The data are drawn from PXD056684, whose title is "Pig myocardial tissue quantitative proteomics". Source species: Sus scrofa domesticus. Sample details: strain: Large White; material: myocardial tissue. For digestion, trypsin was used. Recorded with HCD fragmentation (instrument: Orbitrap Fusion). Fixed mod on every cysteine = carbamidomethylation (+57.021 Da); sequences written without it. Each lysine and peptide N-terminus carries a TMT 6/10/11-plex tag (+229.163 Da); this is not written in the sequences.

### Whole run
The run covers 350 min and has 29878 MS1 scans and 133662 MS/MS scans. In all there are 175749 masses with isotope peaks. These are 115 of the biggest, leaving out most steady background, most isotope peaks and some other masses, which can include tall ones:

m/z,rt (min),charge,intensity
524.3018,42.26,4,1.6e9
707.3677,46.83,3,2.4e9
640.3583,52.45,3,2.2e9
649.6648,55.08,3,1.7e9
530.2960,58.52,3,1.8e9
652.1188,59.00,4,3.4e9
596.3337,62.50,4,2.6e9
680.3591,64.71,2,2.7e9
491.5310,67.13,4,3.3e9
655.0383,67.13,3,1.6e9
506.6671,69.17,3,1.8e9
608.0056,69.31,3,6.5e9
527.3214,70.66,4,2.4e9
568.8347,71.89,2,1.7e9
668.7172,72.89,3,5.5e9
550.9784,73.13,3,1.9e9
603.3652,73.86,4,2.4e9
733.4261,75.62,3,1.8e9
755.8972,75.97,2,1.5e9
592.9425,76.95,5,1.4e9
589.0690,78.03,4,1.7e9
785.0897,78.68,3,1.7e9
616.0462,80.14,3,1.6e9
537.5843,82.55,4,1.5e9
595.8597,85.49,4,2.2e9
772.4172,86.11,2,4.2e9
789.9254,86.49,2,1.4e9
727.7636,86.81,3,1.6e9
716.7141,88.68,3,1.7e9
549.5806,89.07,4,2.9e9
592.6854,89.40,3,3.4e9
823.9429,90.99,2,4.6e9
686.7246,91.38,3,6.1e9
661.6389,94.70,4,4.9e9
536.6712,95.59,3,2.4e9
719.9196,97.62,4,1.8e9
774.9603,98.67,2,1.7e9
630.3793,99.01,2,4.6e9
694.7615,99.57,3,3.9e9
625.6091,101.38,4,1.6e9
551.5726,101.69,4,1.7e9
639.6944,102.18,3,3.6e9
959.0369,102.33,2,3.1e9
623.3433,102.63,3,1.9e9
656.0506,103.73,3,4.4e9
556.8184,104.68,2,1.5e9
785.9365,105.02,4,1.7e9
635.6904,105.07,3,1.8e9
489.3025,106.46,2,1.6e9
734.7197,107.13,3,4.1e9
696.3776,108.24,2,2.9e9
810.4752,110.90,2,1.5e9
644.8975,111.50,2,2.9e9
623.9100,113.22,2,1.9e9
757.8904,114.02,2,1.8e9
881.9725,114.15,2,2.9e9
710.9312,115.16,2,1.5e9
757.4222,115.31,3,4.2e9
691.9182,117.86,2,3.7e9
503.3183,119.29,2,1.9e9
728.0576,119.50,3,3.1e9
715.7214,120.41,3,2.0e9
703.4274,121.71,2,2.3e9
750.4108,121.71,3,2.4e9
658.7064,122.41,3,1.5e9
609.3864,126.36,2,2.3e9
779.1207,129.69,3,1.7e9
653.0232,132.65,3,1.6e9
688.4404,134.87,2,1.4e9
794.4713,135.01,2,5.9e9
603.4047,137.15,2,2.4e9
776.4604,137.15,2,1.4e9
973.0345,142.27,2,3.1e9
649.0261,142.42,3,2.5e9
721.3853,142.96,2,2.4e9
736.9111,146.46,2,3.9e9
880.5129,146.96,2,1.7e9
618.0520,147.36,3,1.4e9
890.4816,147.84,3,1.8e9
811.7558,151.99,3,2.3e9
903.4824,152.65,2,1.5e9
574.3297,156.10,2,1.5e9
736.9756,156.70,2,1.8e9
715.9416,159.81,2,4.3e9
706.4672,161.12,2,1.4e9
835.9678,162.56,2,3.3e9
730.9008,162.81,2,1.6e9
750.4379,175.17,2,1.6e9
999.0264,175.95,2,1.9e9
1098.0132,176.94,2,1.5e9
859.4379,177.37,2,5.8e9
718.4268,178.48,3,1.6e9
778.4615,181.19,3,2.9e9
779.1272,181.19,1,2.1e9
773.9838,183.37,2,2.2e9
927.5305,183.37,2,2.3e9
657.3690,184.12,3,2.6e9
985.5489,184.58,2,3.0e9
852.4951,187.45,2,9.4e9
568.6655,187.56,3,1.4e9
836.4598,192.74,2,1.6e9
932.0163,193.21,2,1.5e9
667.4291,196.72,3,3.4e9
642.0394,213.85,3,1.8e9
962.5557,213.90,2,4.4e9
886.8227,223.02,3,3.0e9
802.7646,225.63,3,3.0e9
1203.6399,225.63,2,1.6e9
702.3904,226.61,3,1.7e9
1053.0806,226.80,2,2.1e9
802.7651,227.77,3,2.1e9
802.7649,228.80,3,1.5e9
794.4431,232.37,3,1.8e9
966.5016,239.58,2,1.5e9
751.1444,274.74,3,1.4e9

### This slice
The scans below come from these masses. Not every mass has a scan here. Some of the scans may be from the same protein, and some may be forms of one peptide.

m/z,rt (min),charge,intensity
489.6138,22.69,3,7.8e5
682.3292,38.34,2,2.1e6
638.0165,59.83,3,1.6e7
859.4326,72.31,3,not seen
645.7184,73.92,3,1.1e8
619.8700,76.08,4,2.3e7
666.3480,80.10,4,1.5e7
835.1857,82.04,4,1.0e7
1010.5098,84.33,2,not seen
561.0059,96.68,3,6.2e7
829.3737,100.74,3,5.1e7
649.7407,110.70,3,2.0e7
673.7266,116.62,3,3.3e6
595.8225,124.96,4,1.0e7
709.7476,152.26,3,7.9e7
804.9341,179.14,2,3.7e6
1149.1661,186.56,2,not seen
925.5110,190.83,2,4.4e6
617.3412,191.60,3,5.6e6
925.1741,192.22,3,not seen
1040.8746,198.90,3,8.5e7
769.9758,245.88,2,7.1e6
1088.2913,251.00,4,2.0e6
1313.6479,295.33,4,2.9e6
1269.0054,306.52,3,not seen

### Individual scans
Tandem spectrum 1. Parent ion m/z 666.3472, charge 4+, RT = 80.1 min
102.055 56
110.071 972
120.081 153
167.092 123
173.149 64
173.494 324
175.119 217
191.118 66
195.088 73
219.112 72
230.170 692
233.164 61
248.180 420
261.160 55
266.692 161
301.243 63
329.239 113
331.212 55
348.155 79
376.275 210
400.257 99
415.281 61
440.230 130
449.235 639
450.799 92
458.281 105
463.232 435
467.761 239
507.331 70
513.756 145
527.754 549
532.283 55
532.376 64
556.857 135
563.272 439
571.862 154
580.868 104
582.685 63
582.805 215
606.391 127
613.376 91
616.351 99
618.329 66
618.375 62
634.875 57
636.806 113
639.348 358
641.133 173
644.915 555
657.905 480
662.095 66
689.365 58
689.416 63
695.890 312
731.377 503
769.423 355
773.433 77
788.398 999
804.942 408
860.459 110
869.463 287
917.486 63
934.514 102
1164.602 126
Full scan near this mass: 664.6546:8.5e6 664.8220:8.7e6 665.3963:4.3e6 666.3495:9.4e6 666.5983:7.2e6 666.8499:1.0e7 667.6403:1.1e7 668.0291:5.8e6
Peptide matches:
1) VEGTDGHEAFLLTEGSEEKR (confidence 99%)
Marked peaks: Imm-E = 102.055, Imm-H = 110.071, Imm-F = 120.081, internal-GH-CO = 167.092, y1 = 175.119, internal-AF-CO = 191.118, internal-GH = 195.088, internal-AF = 219.112, cleaved tag = 230.170, internal-FL-CO = 233.164, internal-FL = 261.160, y2++ = 266.692, a1 = 301.243, b1 = 329.239, y3++ = 331.212, internal-EAF = 348.155, b2 = 458.281, b7++ = 463.232, y6++ = 467.761, b8++ = 527.754, y7++ = 532.283, y2 = 532.376, b9++ = 563.272, y8++ = 582.805, b4 = 616.351, b10++ = 636.806, y9++ = 639.348, parent-NH3++++ = 662.095, y10++ = 695.890, b5 = 731.377, y11++ = 769.423, y4-NH3 = 773.433, b6 = 788.398, y12++ = 804.942, y5-NH3 = 860.459, y13++ = 869.463, y6-NH3 = 917.486, y6 = 934.514, y8 = 1164.602

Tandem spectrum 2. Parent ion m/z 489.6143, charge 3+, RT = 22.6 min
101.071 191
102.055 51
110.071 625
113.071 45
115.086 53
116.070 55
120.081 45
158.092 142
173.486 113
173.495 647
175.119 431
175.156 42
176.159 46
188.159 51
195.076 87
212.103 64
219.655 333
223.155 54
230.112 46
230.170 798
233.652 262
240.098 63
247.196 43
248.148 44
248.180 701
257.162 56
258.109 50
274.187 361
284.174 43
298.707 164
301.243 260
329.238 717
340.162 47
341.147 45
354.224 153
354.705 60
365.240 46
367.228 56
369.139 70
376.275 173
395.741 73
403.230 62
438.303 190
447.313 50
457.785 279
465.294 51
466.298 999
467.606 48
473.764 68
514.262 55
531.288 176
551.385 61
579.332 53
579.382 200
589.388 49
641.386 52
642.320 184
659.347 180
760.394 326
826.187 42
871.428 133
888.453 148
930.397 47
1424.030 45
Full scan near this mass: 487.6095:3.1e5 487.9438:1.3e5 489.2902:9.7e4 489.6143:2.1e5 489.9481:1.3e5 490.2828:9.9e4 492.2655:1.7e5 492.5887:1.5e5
Peptide matches:
1) VHLQTQQEVR (confidence 99%)
Marked peaks: Imm-Q = 101.071, Imm-E = 102.055, Imm-H = 110.071, y1-NH3 = 158.092, y1 = 175.119, internal-QT-H2O = 212.103, internal-QT = 230.112, cleaved tag = 230.170, b2++ = 233.652, internal-QE-H2O = 240.098, y2-NH3 = 257.162, internal-QE = 258.109, y2 = 274.187, a1 = 301.243, b1 = 329.238, b4++ = 354.224, b5-H2O++ = 395.741, y3 = 403.230, a2 = 438.303, b2 = 466.298, y4-NH3 = 514.262, y4 = 531.288, a3 = 551.385, b3 = 579.382, y5-NH3 = 642.320, y5 = 659.347, y6 = 760.394, y7-NH3 = 871.428, y7 = 888.453

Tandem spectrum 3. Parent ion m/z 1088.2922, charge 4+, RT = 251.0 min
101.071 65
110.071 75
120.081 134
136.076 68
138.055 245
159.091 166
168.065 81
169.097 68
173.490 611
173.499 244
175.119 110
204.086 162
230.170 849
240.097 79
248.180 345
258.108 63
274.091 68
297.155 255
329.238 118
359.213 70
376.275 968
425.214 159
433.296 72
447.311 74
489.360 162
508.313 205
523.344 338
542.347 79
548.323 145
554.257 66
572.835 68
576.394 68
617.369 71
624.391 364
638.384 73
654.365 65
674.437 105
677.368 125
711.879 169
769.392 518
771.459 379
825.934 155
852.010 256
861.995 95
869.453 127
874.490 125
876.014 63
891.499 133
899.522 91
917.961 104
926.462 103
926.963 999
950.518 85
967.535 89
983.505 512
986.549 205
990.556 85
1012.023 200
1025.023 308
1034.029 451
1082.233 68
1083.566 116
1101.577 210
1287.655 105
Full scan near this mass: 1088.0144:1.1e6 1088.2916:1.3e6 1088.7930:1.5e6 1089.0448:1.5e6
Peptide matches:
1) EALKDEYDDLSDLTPAQQETLNDWDSQFTFK (confidence 99%)
Marked peaks: Imm-Q = 101.071, Imm-F = 120.081, Imm-Y = 136.076, Imm-W = 159.091, internal-PA = 169.097, cleaved tag = 230.170, internal-QE-H2O = 240.097, internal-QE = 258.108, internal-PAQ = 297.155, b1 = 359.213, y1 = 376.275, internal-PAQQ = 425.214, b5++ = 508.313, y2 = 523.344, internal-PAQQE = 554.257, b6++ = 572.835, y3 = 624.391, b7++ = 654.365, b8++ = 711.879, b9++ = 769.392, y4 = 771.459, b10++ = 825.934, b11++ = 869.453, y5 = 899.522, b12-H2O++ = 917.961, b12++ = 926.963, b13++ = 983.505, y6 = 986.549, b14-H2O++ = 1025.023, b14++ = 1034.029, y7-H2O = 1083.566, y7 = 1101.577, y8 = 1287.655

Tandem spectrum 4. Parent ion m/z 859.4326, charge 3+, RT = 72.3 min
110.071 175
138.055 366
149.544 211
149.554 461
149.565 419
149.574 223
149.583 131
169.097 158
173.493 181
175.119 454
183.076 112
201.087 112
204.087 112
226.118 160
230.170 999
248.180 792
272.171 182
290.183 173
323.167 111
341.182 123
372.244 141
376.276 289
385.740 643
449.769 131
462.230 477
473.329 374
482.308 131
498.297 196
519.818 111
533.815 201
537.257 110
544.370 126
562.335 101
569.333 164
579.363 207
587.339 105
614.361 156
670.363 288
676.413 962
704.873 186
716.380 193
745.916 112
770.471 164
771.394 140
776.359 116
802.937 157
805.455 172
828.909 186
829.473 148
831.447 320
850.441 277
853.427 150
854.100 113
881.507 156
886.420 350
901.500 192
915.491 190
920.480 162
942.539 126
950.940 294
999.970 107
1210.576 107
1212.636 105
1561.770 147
Peptide matches:
1) IVRGDQPAASDSDDDEPPPLPR (confidence 99%)
Marked peaks: y1 = 175.119, cleaved tag = 230.170, y2 = 272.171, y5++ = 290.183, b5++ = 385.740, b6++ = 449.769, y4 = 482.308, b7++ = 498.297, b8++ = 533.815, y5-NH3 = 562.335, b9++ = 569.333, y5 = 579.363, b11++ = 670.363, y6 = 676.413, b12-H2O++ = 704.873, b5 = 770.471, b13++ = 771.394, y7 = 805.455, b14++ = 828.909, parent-H2O+++ = 853.427, b6-NH3 = 881.507, b15++ = 886.420, y8 = 920.480, b16++ = 950.940

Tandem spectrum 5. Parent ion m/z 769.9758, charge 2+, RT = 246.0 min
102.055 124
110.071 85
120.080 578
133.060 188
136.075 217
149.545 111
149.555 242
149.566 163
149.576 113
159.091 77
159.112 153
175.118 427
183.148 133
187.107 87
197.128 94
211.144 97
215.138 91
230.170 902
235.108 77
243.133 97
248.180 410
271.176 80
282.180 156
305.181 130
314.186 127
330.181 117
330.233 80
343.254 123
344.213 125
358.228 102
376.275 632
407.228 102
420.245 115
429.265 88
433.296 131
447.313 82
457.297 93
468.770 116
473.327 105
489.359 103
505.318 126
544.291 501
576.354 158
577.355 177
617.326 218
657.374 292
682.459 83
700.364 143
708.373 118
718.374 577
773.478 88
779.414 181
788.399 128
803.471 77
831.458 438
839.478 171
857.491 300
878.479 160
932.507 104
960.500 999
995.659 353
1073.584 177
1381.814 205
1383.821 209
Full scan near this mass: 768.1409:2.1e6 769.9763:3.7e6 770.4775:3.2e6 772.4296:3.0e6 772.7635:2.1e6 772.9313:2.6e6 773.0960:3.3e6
Peptide matches:
1) GAADLLSPLALLR (confidence 99%)
Marked peaks: y1 = 175.118, cleaved tag = 230.170, y2-NH3 = 271.176, a2 = 330.233, b2 = 358.228, b3 = 429.265, b4 = 544.291, b5 = 657.374, y6 = 682.459, b7-H2O = 839.478, b7 = 857.491, y9 = 995.659

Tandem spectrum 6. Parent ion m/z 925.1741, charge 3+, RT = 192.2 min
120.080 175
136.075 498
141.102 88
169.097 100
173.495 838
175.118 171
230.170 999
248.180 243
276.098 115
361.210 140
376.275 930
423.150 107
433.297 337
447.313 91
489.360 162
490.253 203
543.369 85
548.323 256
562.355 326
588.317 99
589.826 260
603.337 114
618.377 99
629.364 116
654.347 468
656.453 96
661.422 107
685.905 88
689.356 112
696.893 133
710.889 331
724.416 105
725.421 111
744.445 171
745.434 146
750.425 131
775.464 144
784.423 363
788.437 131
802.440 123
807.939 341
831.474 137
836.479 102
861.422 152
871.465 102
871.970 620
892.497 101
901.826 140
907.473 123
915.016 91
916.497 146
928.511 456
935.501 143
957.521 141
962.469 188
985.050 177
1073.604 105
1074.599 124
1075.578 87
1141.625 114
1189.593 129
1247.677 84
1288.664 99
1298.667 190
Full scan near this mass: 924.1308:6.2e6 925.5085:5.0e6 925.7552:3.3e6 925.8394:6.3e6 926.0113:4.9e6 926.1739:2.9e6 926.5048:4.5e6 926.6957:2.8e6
Peptide matches:
1) MELEETINVWKQRTHIMR picked at isotope +1 (confidence 90%)
Marked peaks: y1 = 175.118, cleaved tag = 230.170, b1 = 361.210, b2 = 490.253, b3 = 603.337, b5 = 861.422, b11++ = 916.497, b6 = 962.469, b8 = 1189.593, b9 = 1288.664

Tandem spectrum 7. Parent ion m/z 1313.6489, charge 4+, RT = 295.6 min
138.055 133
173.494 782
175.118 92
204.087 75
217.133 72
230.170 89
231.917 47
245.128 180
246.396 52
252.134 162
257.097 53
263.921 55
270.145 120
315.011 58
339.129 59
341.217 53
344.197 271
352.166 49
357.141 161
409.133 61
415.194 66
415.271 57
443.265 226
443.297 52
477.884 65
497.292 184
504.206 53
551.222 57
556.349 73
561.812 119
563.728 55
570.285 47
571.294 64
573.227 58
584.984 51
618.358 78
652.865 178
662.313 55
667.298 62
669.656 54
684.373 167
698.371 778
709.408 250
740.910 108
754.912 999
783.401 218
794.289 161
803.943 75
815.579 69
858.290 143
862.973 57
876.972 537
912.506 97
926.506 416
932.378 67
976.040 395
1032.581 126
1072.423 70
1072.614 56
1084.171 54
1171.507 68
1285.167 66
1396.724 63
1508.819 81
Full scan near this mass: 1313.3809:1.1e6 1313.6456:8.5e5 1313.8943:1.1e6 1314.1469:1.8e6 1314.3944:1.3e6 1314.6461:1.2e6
Peptide matches: none found

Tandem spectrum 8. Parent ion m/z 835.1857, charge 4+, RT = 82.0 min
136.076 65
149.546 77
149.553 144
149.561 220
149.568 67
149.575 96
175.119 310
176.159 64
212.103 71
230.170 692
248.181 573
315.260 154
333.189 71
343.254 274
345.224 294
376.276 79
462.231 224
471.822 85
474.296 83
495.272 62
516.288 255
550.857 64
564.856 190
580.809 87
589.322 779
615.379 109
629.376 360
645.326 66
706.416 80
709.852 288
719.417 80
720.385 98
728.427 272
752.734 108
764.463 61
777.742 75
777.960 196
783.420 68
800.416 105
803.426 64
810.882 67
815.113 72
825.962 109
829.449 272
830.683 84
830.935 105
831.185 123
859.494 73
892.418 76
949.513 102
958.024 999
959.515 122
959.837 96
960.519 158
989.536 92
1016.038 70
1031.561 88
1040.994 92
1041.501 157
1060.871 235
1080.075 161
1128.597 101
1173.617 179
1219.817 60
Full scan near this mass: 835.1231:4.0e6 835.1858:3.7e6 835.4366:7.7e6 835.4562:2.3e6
Peptide matches:
1) LLKEGEEPTVYSDEEEPKDESAR (confidence 99%)
Marked peaks: Imm-Y = 136.076, y1 = 175.119, cleaved tag = 230.170, a1 = 315.260, y3 = 333.189, b1 = 343.254, y4 = 462.231, b4++ = 471.822, y7++ = 516.288, b6++ = 564.856, y8++ = 580.809, b7++ = 629.376, y9++ = 645.326, y10++ = 709.852, b9-H2O++ = 719.417, b9++ = 728.427, b10++ = 777.960, y12++ = 810.882, parent-H2O++++ = 830.683, parent-NH3++++ = 830.935, parent-NH3++++ M+1 = 831.185, b11++ = 859.494, y13++ = 892.418, b19+++ = 959.515, b13++ = 960.519, b14-H2O++ = 1016.038, y7 = 1031.561, y16++ = 1040.994, y16++ M+1 = 1041.501

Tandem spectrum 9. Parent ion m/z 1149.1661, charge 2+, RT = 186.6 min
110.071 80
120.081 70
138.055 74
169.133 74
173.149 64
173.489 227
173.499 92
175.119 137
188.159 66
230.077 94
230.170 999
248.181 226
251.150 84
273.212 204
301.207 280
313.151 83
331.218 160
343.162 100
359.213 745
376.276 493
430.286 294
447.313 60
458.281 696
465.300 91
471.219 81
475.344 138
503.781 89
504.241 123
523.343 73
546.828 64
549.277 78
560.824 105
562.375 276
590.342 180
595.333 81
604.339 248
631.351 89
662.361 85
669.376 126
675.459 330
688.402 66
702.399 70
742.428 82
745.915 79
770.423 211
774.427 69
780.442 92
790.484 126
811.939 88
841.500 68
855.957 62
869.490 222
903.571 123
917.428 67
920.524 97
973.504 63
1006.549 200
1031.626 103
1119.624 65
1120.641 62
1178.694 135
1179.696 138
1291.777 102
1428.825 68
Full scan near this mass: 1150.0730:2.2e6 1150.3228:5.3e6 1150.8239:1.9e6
Peptide matches:
1) EVPNTVHLFQLDISVK (confidence 99%)
Marked peaks: Imm-H = 110.071, Imm-F = 120.081, cleaved tag = 230.170, internal-HL = 251.150, internal-PNT = 313.151, a1 = 331.218, b1 = 359.213, y1 = 376.276, a2 = 430.286, b2 = 458.281, y2 = 475.344, internal-FQLD = 504.241, internal-PNTVH = 549.277, y3 = 562.375, internal-PNTVHL = 662.361, b4 = 669.376, y4 = 675.459, a5 = 742.428, b11-NH3++ = 745.915, b5 = 770.423, y5 = 790.484, b12++ = 811.939, a6 = 841.500, b6 = 869.490, y6 = 903.571, y14++ = 920.524, b7 = 1006.549, y7 = 1031.626, b8 = 1119.624, y8 = 1178.694, y8 M+1 = 1179.696, y9 = 1291.777, y10 = 1428.825

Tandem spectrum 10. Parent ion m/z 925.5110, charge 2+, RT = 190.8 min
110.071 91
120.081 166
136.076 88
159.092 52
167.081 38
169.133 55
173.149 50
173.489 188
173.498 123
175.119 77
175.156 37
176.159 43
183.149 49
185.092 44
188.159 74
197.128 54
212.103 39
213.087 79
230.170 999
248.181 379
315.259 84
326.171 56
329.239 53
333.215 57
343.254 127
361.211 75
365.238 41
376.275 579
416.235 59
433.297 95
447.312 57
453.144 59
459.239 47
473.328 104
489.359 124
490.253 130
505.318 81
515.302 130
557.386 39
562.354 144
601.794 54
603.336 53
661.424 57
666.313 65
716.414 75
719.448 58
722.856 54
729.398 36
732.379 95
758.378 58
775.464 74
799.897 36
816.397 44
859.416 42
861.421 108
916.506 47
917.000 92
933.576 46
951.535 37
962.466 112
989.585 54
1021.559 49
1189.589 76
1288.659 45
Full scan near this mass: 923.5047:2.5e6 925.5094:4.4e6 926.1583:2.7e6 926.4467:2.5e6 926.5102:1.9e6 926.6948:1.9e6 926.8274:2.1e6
Peptide matches:
1) MELEETINVWK (confidence 99%)
Marked peaks: Imm-W = 159.092, cleaved tag = 230.170, a1 = 333.215, b1 = 361.211, y1 = 376.275, b2 = 490.253, y2 = 562.354, b3 = 603.336, y3 = 661.424, b4 = 732.379, y4 = 775.464, b5 = 861.421, parent-H2O++ = 916.506, parent-NH3++ = 917.000, b6 = 962.466, b8 = 1189.589, b9 = 1288.659

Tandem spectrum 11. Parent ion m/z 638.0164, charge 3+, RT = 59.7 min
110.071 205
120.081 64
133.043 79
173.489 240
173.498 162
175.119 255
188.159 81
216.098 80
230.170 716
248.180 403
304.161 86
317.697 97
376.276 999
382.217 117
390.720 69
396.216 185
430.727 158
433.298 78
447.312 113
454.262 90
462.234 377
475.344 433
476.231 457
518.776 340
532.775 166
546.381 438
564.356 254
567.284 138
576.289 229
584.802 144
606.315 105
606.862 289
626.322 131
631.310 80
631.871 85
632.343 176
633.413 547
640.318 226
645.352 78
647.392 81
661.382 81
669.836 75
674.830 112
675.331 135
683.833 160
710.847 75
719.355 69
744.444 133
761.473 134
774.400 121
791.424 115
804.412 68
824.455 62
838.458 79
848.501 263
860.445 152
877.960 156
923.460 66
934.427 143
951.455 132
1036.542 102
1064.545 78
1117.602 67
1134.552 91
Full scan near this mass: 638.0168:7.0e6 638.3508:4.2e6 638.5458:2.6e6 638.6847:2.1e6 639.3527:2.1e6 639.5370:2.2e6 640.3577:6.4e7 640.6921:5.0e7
Peptide matches:
1) RFEECISQSAVK (confidence 99%)
Marked peaks: Imm-F = 120.081, Imm-C(cam) = 133.043, internal-SQ = 216.098, cleaved tag = 230.170, y1 = 376.276, b4++ = 396.216, y2 = 475.344, b5++ = 476.231, b6++ = 532.775, y3 = 546.381, b7-H2O++ = 567.284, b7++ = 576.289, b8-H2O++ = 631.310, parent-NH3+++ = 632.343, y4 = 633.413, b8++ = 640.318, b3-NH3 = 645.352, b9-H2O++ = 674.830, b9-H2O++ M+1 = 675.331, b9++ = 683.833, b10-NH3++ = 710.847, b10++ = 719.355, y5-NH3 = 744.444, y5 = 761.473, b4-NH3 = 774.400, b4 = 791.424, y6 = 848.501, a5 = 923.460, b5-NH3 = 934.427, b5 = 951.455, a6 = 1036.542, b6 = 1064.545, b7-NH3 = 1134.552

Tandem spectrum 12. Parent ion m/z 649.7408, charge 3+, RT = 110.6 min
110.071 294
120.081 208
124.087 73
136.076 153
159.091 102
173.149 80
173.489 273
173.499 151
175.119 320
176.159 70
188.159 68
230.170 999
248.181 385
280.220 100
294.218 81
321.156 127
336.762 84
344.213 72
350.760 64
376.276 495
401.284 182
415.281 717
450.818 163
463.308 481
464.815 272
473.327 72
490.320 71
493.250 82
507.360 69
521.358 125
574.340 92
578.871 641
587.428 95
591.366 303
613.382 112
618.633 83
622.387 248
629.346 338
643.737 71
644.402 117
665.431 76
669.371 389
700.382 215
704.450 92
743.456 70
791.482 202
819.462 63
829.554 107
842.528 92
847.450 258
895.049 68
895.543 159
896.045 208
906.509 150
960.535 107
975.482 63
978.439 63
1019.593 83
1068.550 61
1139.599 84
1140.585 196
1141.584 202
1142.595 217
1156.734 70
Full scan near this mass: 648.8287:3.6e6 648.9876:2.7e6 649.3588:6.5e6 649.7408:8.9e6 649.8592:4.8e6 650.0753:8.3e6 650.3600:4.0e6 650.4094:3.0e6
Peptide matches:
1) KIEVLDSLQSK (confidence 99%)
Marked peaks: cleaved tag = 230.170, b1++ = 294.218, y4-NH3++ = 344.213, b2++ = 350.760, y1 = 376.276, b3++ = 415.281, y2 = 463.308, b4++ = 464.815, b5++ = 521.358, y3-NH3 = 574.340, b6++ = 578.871, b1 = 587.428, y3 = 591.366, b7-H2O++ = 613.382, b7++ = 622.387, parent-H2O+++ = 643.737, y4 = 704.450, y5 = 791.482, b3 = 829.554, y6 = 906.509, y7 = 1019.593, b6 = 1156.734
Probable second peptide in the scan: GGIGDAFLYR/2 at m/z 649.36, with y1 = 175.119, b5 = 629.346, y5 = 669.371, b6 = 700.382, b7 = 847.450, b8 = 960.535

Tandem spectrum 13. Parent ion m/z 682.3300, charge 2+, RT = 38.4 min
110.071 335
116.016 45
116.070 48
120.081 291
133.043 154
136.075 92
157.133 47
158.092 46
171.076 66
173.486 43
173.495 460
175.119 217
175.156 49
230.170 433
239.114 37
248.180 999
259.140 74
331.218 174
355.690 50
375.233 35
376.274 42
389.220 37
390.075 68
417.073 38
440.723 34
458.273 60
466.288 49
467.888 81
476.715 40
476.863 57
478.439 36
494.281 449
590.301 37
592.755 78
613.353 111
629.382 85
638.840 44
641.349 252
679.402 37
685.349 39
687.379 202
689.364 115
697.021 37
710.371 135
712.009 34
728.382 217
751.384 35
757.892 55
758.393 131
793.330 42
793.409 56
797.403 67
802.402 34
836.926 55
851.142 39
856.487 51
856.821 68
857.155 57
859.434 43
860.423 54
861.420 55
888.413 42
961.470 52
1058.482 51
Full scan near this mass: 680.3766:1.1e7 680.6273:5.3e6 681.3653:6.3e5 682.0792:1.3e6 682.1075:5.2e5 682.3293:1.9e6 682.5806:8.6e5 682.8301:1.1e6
Peptide matches: unidentified

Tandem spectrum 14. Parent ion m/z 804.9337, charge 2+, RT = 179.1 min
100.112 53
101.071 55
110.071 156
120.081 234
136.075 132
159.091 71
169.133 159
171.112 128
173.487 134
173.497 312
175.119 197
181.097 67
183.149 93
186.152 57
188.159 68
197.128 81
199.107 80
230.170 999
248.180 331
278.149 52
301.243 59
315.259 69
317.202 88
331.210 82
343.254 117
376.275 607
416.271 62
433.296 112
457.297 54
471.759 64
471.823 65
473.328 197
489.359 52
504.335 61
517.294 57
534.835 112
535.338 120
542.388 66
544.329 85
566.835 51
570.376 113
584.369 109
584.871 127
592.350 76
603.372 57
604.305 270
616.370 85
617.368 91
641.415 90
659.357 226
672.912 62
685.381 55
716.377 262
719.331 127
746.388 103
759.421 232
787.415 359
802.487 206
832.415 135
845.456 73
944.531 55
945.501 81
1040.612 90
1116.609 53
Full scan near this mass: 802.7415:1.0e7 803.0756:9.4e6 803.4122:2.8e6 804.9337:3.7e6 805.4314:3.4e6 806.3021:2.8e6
Peptide matches: unidentified

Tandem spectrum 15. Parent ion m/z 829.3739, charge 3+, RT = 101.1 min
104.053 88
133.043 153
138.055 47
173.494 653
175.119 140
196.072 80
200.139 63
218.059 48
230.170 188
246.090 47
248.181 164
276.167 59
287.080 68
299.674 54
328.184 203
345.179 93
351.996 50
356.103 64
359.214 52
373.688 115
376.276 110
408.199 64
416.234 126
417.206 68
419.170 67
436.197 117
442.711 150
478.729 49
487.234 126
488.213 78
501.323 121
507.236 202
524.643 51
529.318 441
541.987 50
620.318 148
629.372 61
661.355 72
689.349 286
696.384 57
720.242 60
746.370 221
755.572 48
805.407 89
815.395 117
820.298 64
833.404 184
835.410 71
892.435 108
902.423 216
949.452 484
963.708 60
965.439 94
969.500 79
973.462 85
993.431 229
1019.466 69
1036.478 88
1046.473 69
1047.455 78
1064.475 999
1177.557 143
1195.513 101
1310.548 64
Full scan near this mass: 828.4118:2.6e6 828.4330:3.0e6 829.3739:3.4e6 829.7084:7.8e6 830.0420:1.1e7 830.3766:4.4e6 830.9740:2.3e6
Peptide matches: not identified

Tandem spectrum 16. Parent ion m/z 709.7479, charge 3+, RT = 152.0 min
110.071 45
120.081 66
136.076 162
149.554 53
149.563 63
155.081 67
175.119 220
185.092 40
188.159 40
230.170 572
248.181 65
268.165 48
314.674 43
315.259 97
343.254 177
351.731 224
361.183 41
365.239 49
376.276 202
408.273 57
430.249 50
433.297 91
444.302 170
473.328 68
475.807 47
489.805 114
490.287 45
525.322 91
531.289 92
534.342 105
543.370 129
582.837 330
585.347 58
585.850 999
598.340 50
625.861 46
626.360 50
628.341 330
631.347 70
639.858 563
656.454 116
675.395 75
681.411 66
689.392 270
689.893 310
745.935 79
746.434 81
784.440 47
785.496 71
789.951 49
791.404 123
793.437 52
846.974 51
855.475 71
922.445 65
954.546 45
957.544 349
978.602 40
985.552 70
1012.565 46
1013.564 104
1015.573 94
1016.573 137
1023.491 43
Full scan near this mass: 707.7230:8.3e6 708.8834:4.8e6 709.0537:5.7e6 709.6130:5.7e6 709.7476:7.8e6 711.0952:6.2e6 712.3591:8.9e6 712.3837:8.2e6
Peptide matches: none found

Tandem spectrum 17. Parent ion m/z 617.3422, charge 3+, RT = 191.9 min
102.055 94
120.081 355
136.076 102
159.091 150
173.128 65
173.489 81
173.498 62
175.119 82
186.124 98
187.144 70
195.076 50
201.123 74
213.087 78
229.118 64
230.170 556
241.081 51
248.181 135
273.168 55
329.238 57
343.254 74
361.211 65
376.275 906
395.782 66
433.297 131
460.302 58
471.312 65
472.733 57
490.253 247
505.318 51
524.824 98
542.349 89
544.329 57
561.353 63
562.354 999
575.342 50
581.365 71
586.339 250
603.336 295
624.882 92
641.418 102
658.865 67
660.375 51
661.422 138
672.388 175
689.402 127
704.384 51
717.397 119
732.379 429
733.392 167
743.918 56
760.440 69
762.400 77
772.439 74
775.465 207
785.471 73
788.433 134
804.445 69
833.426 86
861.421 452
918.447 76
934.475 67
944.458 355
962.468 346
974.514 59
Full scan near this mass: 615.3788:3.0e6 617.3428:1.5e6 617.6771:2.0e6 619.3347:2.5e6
Same neutral mass as scan 10, at another charge. Recurring here: that scan's b3, b4, b5, b6, y1, y2, y3 and y4.
Peptide matches:
1) MELEETINVWK (confidence 99%)
Marked peaks: Imm-E = 102.055, Imm-W = 159.091, cleaved tag = 230.170, y2-NH3++ = 273.168, b1 = 361.211, y1 = 376.275, b2 = 490.253, y2 = 562.354, a3 = 575.342, b3 = 603.336, y3 = 661.422, a4 = 704.384, b4 = 732.379, y4 = 775.465, a5 = 833.426, b5 = 861.421, a6 = 934.475, b6-H2O = 944.458, b6 = 962.468

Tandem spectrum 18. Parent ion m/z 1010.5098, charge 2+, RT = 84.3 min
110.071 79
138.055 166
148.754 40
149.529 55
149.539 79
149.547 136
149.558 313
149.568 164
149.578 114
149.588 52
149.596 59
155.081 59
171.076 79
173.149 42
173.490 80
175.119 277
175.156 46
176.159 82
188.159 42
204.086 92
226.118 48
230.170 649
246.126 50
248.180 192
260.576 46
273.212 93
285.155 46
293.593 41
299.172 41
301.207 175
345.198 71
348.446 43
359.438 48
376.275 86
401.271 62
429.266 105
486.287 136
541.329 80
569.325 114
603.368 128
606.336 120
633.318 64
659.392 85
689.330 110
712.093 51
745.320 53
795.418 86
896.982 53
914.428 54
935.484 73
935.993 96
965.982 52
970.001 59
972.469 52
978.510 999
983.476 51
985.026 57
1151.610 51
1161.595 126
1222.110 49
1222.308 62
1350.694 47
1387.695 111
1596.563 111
Peptide matches:
1) AQGM[+15.9949]PEGGGALAEGFQVR (confidence 90%)
Marked peaks: y1 = 175.119, cleaved tag = 230.170, a1 = 273.212, b1 = 301.207, a2 = 401.271, b2 = 429.266, b3 = 486.287, b4-CH4SO = 569.325, y5 = 606.336, b4 = 633.318, b6-CH4SO = 795.418, parent-CH4SO++ = 978.510, y12 = 1161.595, y14 = 1387.695

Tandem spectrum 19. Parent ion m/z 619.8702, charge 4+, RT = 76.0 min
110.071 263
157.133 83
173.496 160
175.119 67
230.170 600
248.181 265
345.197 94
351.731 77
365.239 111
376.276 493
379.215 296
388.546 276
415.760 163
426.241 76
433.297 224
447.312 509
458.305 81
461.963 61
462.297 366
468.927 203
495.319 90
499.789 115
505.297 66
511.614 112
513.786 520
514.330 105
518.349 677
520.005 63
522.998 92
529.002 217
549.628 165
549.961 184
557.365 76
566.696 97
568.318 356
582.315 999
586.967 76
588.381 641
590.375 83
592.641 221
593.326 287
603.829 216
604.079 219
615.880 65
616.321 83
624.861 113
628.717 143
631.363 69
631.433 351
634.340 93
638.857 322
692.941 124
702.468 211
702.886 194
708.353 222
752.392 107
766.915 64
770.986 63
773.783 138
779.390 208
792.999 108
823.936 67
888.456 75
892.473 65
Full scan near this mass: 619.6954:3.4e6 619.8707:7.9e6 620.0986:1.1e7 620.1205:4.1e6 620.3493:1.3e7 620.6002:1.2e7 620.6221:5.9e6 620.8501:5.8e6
Peptide matches:
1) DKPLKDVTIADCGK (confidence 99%)
Marked peaks: cleaved tag = 230.170, b1 = 345.197, b2++ = 351.731, y1 = 376.276, y2 = 433.297, b6+++ = 462.297, b7+++ = 495.319, b8+++ = 529.002, b9+++ = 566.696, b10+++ = 590.375, y3 = 593.326, b11+++ = 628.717, b6++ = 692.941, y4 = 708.353, y5 = 779.390, b8++ = 792.999, y6 = 892.473

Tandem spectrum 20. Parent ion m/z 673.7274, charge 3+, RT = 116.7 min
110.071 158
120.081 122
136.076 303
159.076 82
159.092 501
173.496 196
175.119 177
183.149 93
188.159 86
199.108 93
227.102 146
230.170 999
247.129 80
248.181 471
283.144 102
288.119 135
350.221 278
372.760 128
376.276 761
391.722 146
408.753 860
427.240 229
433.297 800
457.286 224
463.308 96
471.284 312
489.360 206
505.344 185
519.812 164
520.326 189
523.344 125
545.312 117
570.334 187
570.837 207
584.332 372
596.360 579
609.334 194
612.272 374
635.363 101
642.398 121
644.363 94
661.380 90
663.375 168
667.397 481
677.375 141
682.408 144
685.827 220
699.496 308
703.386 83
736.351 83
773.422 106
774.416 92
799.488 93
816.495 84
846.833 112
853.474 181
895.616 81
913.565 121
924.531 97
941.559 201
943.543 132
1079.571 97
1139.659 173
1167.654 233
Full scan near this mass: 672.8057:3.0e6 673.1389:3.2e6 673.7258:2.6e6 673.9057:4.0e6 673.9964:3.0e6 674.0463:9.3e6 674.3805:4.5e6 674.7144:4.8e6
Peptide matches: no confident match

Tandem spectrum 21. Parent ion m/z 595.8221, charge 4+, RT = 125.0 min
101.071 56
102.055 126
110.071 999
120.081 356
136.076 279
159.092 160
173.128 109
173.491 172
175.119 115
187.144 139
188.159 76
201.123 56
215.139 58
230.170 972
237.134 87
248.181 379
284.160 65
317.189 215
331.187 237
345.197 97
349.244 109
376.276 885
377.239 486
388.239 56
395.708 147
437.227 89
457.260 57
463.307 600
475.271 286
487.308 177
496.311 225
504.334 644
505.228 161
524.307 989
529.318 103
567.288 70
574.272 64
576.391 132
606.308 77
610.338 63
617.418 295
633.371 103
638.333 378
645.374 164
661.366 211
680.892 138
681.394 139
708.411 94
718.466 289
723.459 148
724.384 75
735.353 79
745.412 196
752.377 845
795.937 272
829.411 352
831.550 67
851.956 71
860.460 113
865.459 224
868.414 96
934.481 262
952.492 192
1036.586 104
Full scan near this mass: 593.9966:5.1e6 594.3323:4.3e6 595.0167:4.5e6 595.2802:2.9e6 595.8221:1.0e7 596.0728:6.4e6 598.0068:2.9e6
Peptide matches:
1) FFHETEAPRPTDFLSK (confidence 99%)
Marked peaks: Imm-E = 102.055, Imm-H = 110.071, Imm-F = 120.081, internal-LS-CO = 173.128, internal-LS = 201.123, cleaved tag = 230.170, b3++ = 331.187, a1 = 349.244, y1 = 376.276, b1 = 377.239, b4++ = 395.708, b5-H2O++ = 437.227, y2 = 463.307, a2 = 496.311, b2 = 524.307, internal-PRPTD = 567.288, y3 = 576.391, a3 = 633.371, y9++ = 645.374, b3 = 661.366, y10++ = 680.892, y10++ M+1 = 681.394, y4 = 723.459, y11++ = 745.412, y12++ = 795.937, b12++ = 829.411, y13++ = 860.460, y7 = 1036.586
Probable second peptide in the scan: SASYNLSLTLQK/3 at m/z 595.02, with b2 = 388.239, b3 = 475.271, y2 = 504.334, y3 = 617.418, b4 = 638.333, y4 = 718.466, b5 = 752.377, y5 = 831.550, b6 = 865.459, b7 = 952.492

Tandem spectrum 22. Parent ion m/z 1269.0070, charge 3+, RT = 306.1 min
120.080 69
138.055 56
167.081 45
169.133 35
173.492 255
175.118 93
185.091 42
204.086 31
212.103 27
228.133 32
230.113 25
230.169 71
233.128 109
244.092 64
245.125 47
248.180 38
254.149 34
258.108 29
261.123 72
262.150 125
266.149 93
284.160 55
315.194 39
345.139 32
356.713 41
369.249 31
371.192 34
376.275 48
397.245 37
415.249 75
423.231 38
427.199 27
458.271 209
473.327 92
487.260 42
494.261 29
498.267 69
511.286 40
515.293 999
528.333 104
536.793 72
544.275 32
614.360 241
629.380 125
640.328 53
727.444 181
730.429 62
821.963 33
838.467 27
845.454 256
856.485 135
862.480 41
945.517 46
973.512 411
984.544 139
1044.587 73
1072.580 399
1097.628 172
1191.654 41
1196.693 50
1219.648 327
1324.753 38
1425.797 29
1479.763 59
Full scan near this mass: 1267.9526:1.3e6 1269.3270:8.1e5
Peptide matches: unassigned

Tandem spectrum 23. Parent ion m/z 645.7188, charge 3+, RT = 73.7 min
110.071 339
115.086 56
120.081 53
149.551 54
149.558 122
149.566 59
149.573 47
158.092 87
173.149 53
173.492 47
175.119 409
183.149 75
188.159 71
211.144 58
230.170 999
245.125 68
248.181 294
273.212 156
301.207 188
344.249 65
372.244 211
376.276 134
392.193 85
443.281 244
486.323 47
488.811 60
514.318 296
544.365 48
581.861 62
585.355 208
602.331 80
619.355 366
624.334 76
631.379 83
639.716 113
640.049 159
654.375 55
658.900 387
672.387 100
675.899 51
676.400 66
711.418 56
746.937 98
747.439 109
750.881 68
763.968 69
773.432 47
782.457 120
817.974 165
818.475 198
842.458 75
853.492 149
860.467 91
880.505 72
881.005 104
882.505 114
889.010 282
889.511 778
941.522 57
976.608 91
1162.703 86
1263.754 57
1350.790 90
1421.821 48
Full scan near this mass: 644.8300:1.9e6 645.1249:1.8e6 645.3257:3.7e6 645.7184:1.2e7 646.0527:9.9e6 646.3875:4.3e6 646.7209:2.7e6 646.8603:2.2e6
Peptide matches:
1) AAAAASTSVKPIFSR (confidence 99%)
Marked peaks: Imm-F = 120.081, y1-NH3 = 158.092, y1 = 175.119, internal-PI-CO = 183.149, internal-PI = 211.144, cleaved tag = 230.170, y2-NH3 = 245.125, a1 = 273.212, b1 = 301.207, a2 = 344.249, b2 = 372.244, y3-NH3 = 392.193, b3 = 443.281, a4 = 486.323, y6++ = 488.811, b4 = 514.318, internal-SVK = 544.365, y8++ = 581.861, b5 = 585.355, y5-NH3 = 602.331, y5 = 619.355, parent-H2O+++ = 639.716, parent-NH3+++ = 640.049, b6-H2O = 654.375, b10++ = 658.900, b6 = 672.387, y10++ = 675.899, y10++ M+1 = 676.400, y11++ = 711.418, y12++ = 746.937, y12++ M+1 = 747.439, b12++ = 763.968, b7 = 773.432, y13++ = 782.457, y14++ = 817.974, y14++ M+1 = 818.475, b8-H2O = 842.458, b8 = 860.467, b9-H2O = 941.522, y6 = 976.608, y8 = 1162.703, y9 = 1263.754, y10 = 1350.790, y11 = 1421.821

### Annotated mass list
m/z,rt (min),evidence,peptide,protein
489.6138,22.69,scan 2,VHLQTQQEVR,Mitochondrial dicarboxylate carrier (A0A8D1ZFS0)
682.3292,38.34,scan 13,unknown,-
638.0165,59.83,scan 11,RFEECISQSAVK,MFN2
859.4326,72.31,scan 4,IVRGDQPAASDSDDDEPPPLPR,PGRMC1
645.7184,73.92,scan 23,AAAAASTSVKPIFSR,NADH dehydrogenase [ubiquinone] 1 alpha subcomplex subunit 6 (A0A8D1W6V0)
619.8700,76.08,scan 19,DKPLKDVTIADCGK,PPIB
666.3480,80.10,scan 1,VEGTDGHEAFLLTEGSEEKR,MFN2
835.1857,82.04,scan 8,LLKEGEEPTVYSDEEEPKDESAR,PGRMC1
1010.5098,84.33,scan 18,AQGM[+15.9949]PEGGGALAEGFQVR,MFN2
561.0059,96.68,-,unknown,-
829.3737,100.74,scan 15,unknown,-
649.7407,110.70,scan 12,KIEVLDSLQSK,MFN2
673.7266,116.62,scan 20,unknown,-
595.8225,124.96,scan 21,FFHETEAPRPTDFLSK,NADH dehydrogenase [ubiquinone] 1 alpha subcomplex subunit 6 (A0A8D1W6V0)
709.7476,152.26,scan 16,unknown,-
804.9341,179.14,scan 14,unknown,-
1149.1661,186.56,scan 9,EVPNTVHLFQLDISVK,NADH dehydrogenase [ubiquinone] 1 alpha subcomplex subunit 6 (A0A8D1W6V0)
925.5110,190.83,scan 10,MELEETINVWK,NADH dehydrogenase [ubiquinone] 1 alpha subcomplex subunit 6 (A0A8D1W6V0)
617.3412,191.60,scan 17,MELEETINVWK,NADH dehydrogenase [ubiquinone] 1 alpha subcomplex subunit 6 (A0A8D1W6V0)
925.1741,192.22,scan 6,MELEETINVWKQRTHIMR picked at isotope +1,NADH dehydrogenase [ubiquinone] 1 alpha subcomplex subunit 6 (A0A8D1W6V0)
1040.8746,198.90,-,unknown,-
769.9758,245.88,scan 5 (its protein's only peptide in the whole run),GAADLLSPLALLR,Major facilitator superfamily domain containing 10 (A0A8D0MWU5) (rests on one peptide)
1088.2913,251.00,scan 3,EALKDEYDDLSDLTPAQQETLNDWDSQFTFK,PGRMC1
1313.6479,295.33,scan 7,unknown,-
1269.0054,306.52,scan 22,unknown,-

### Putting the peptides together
- Scans 1, 11, 12 and 18: 4 peptides of Mitofusin 2 (MFN2, A0A4X1W9D8). These scans cover residues 136-155, 317-334, 344-355 and 720-730 of its 757 residues.
- Scans 3, 4 and 8: 3 peptides of Membrane-associated progesterone receptor component 1 (PGRMC1, Q95250). These scans cover residues 45-66, 132-162 and 169-191 of its 194 residues.
- Scans 6, 9, 10, 17, 21 and 23: 5 peptides of NADH dehydrogenase [ubiquinone] 1 alpha subcomplex subunit 6 (A0A8D1W6V0). These scans cover residues 35-49, 68-83 and 114-147 of its 154 residues.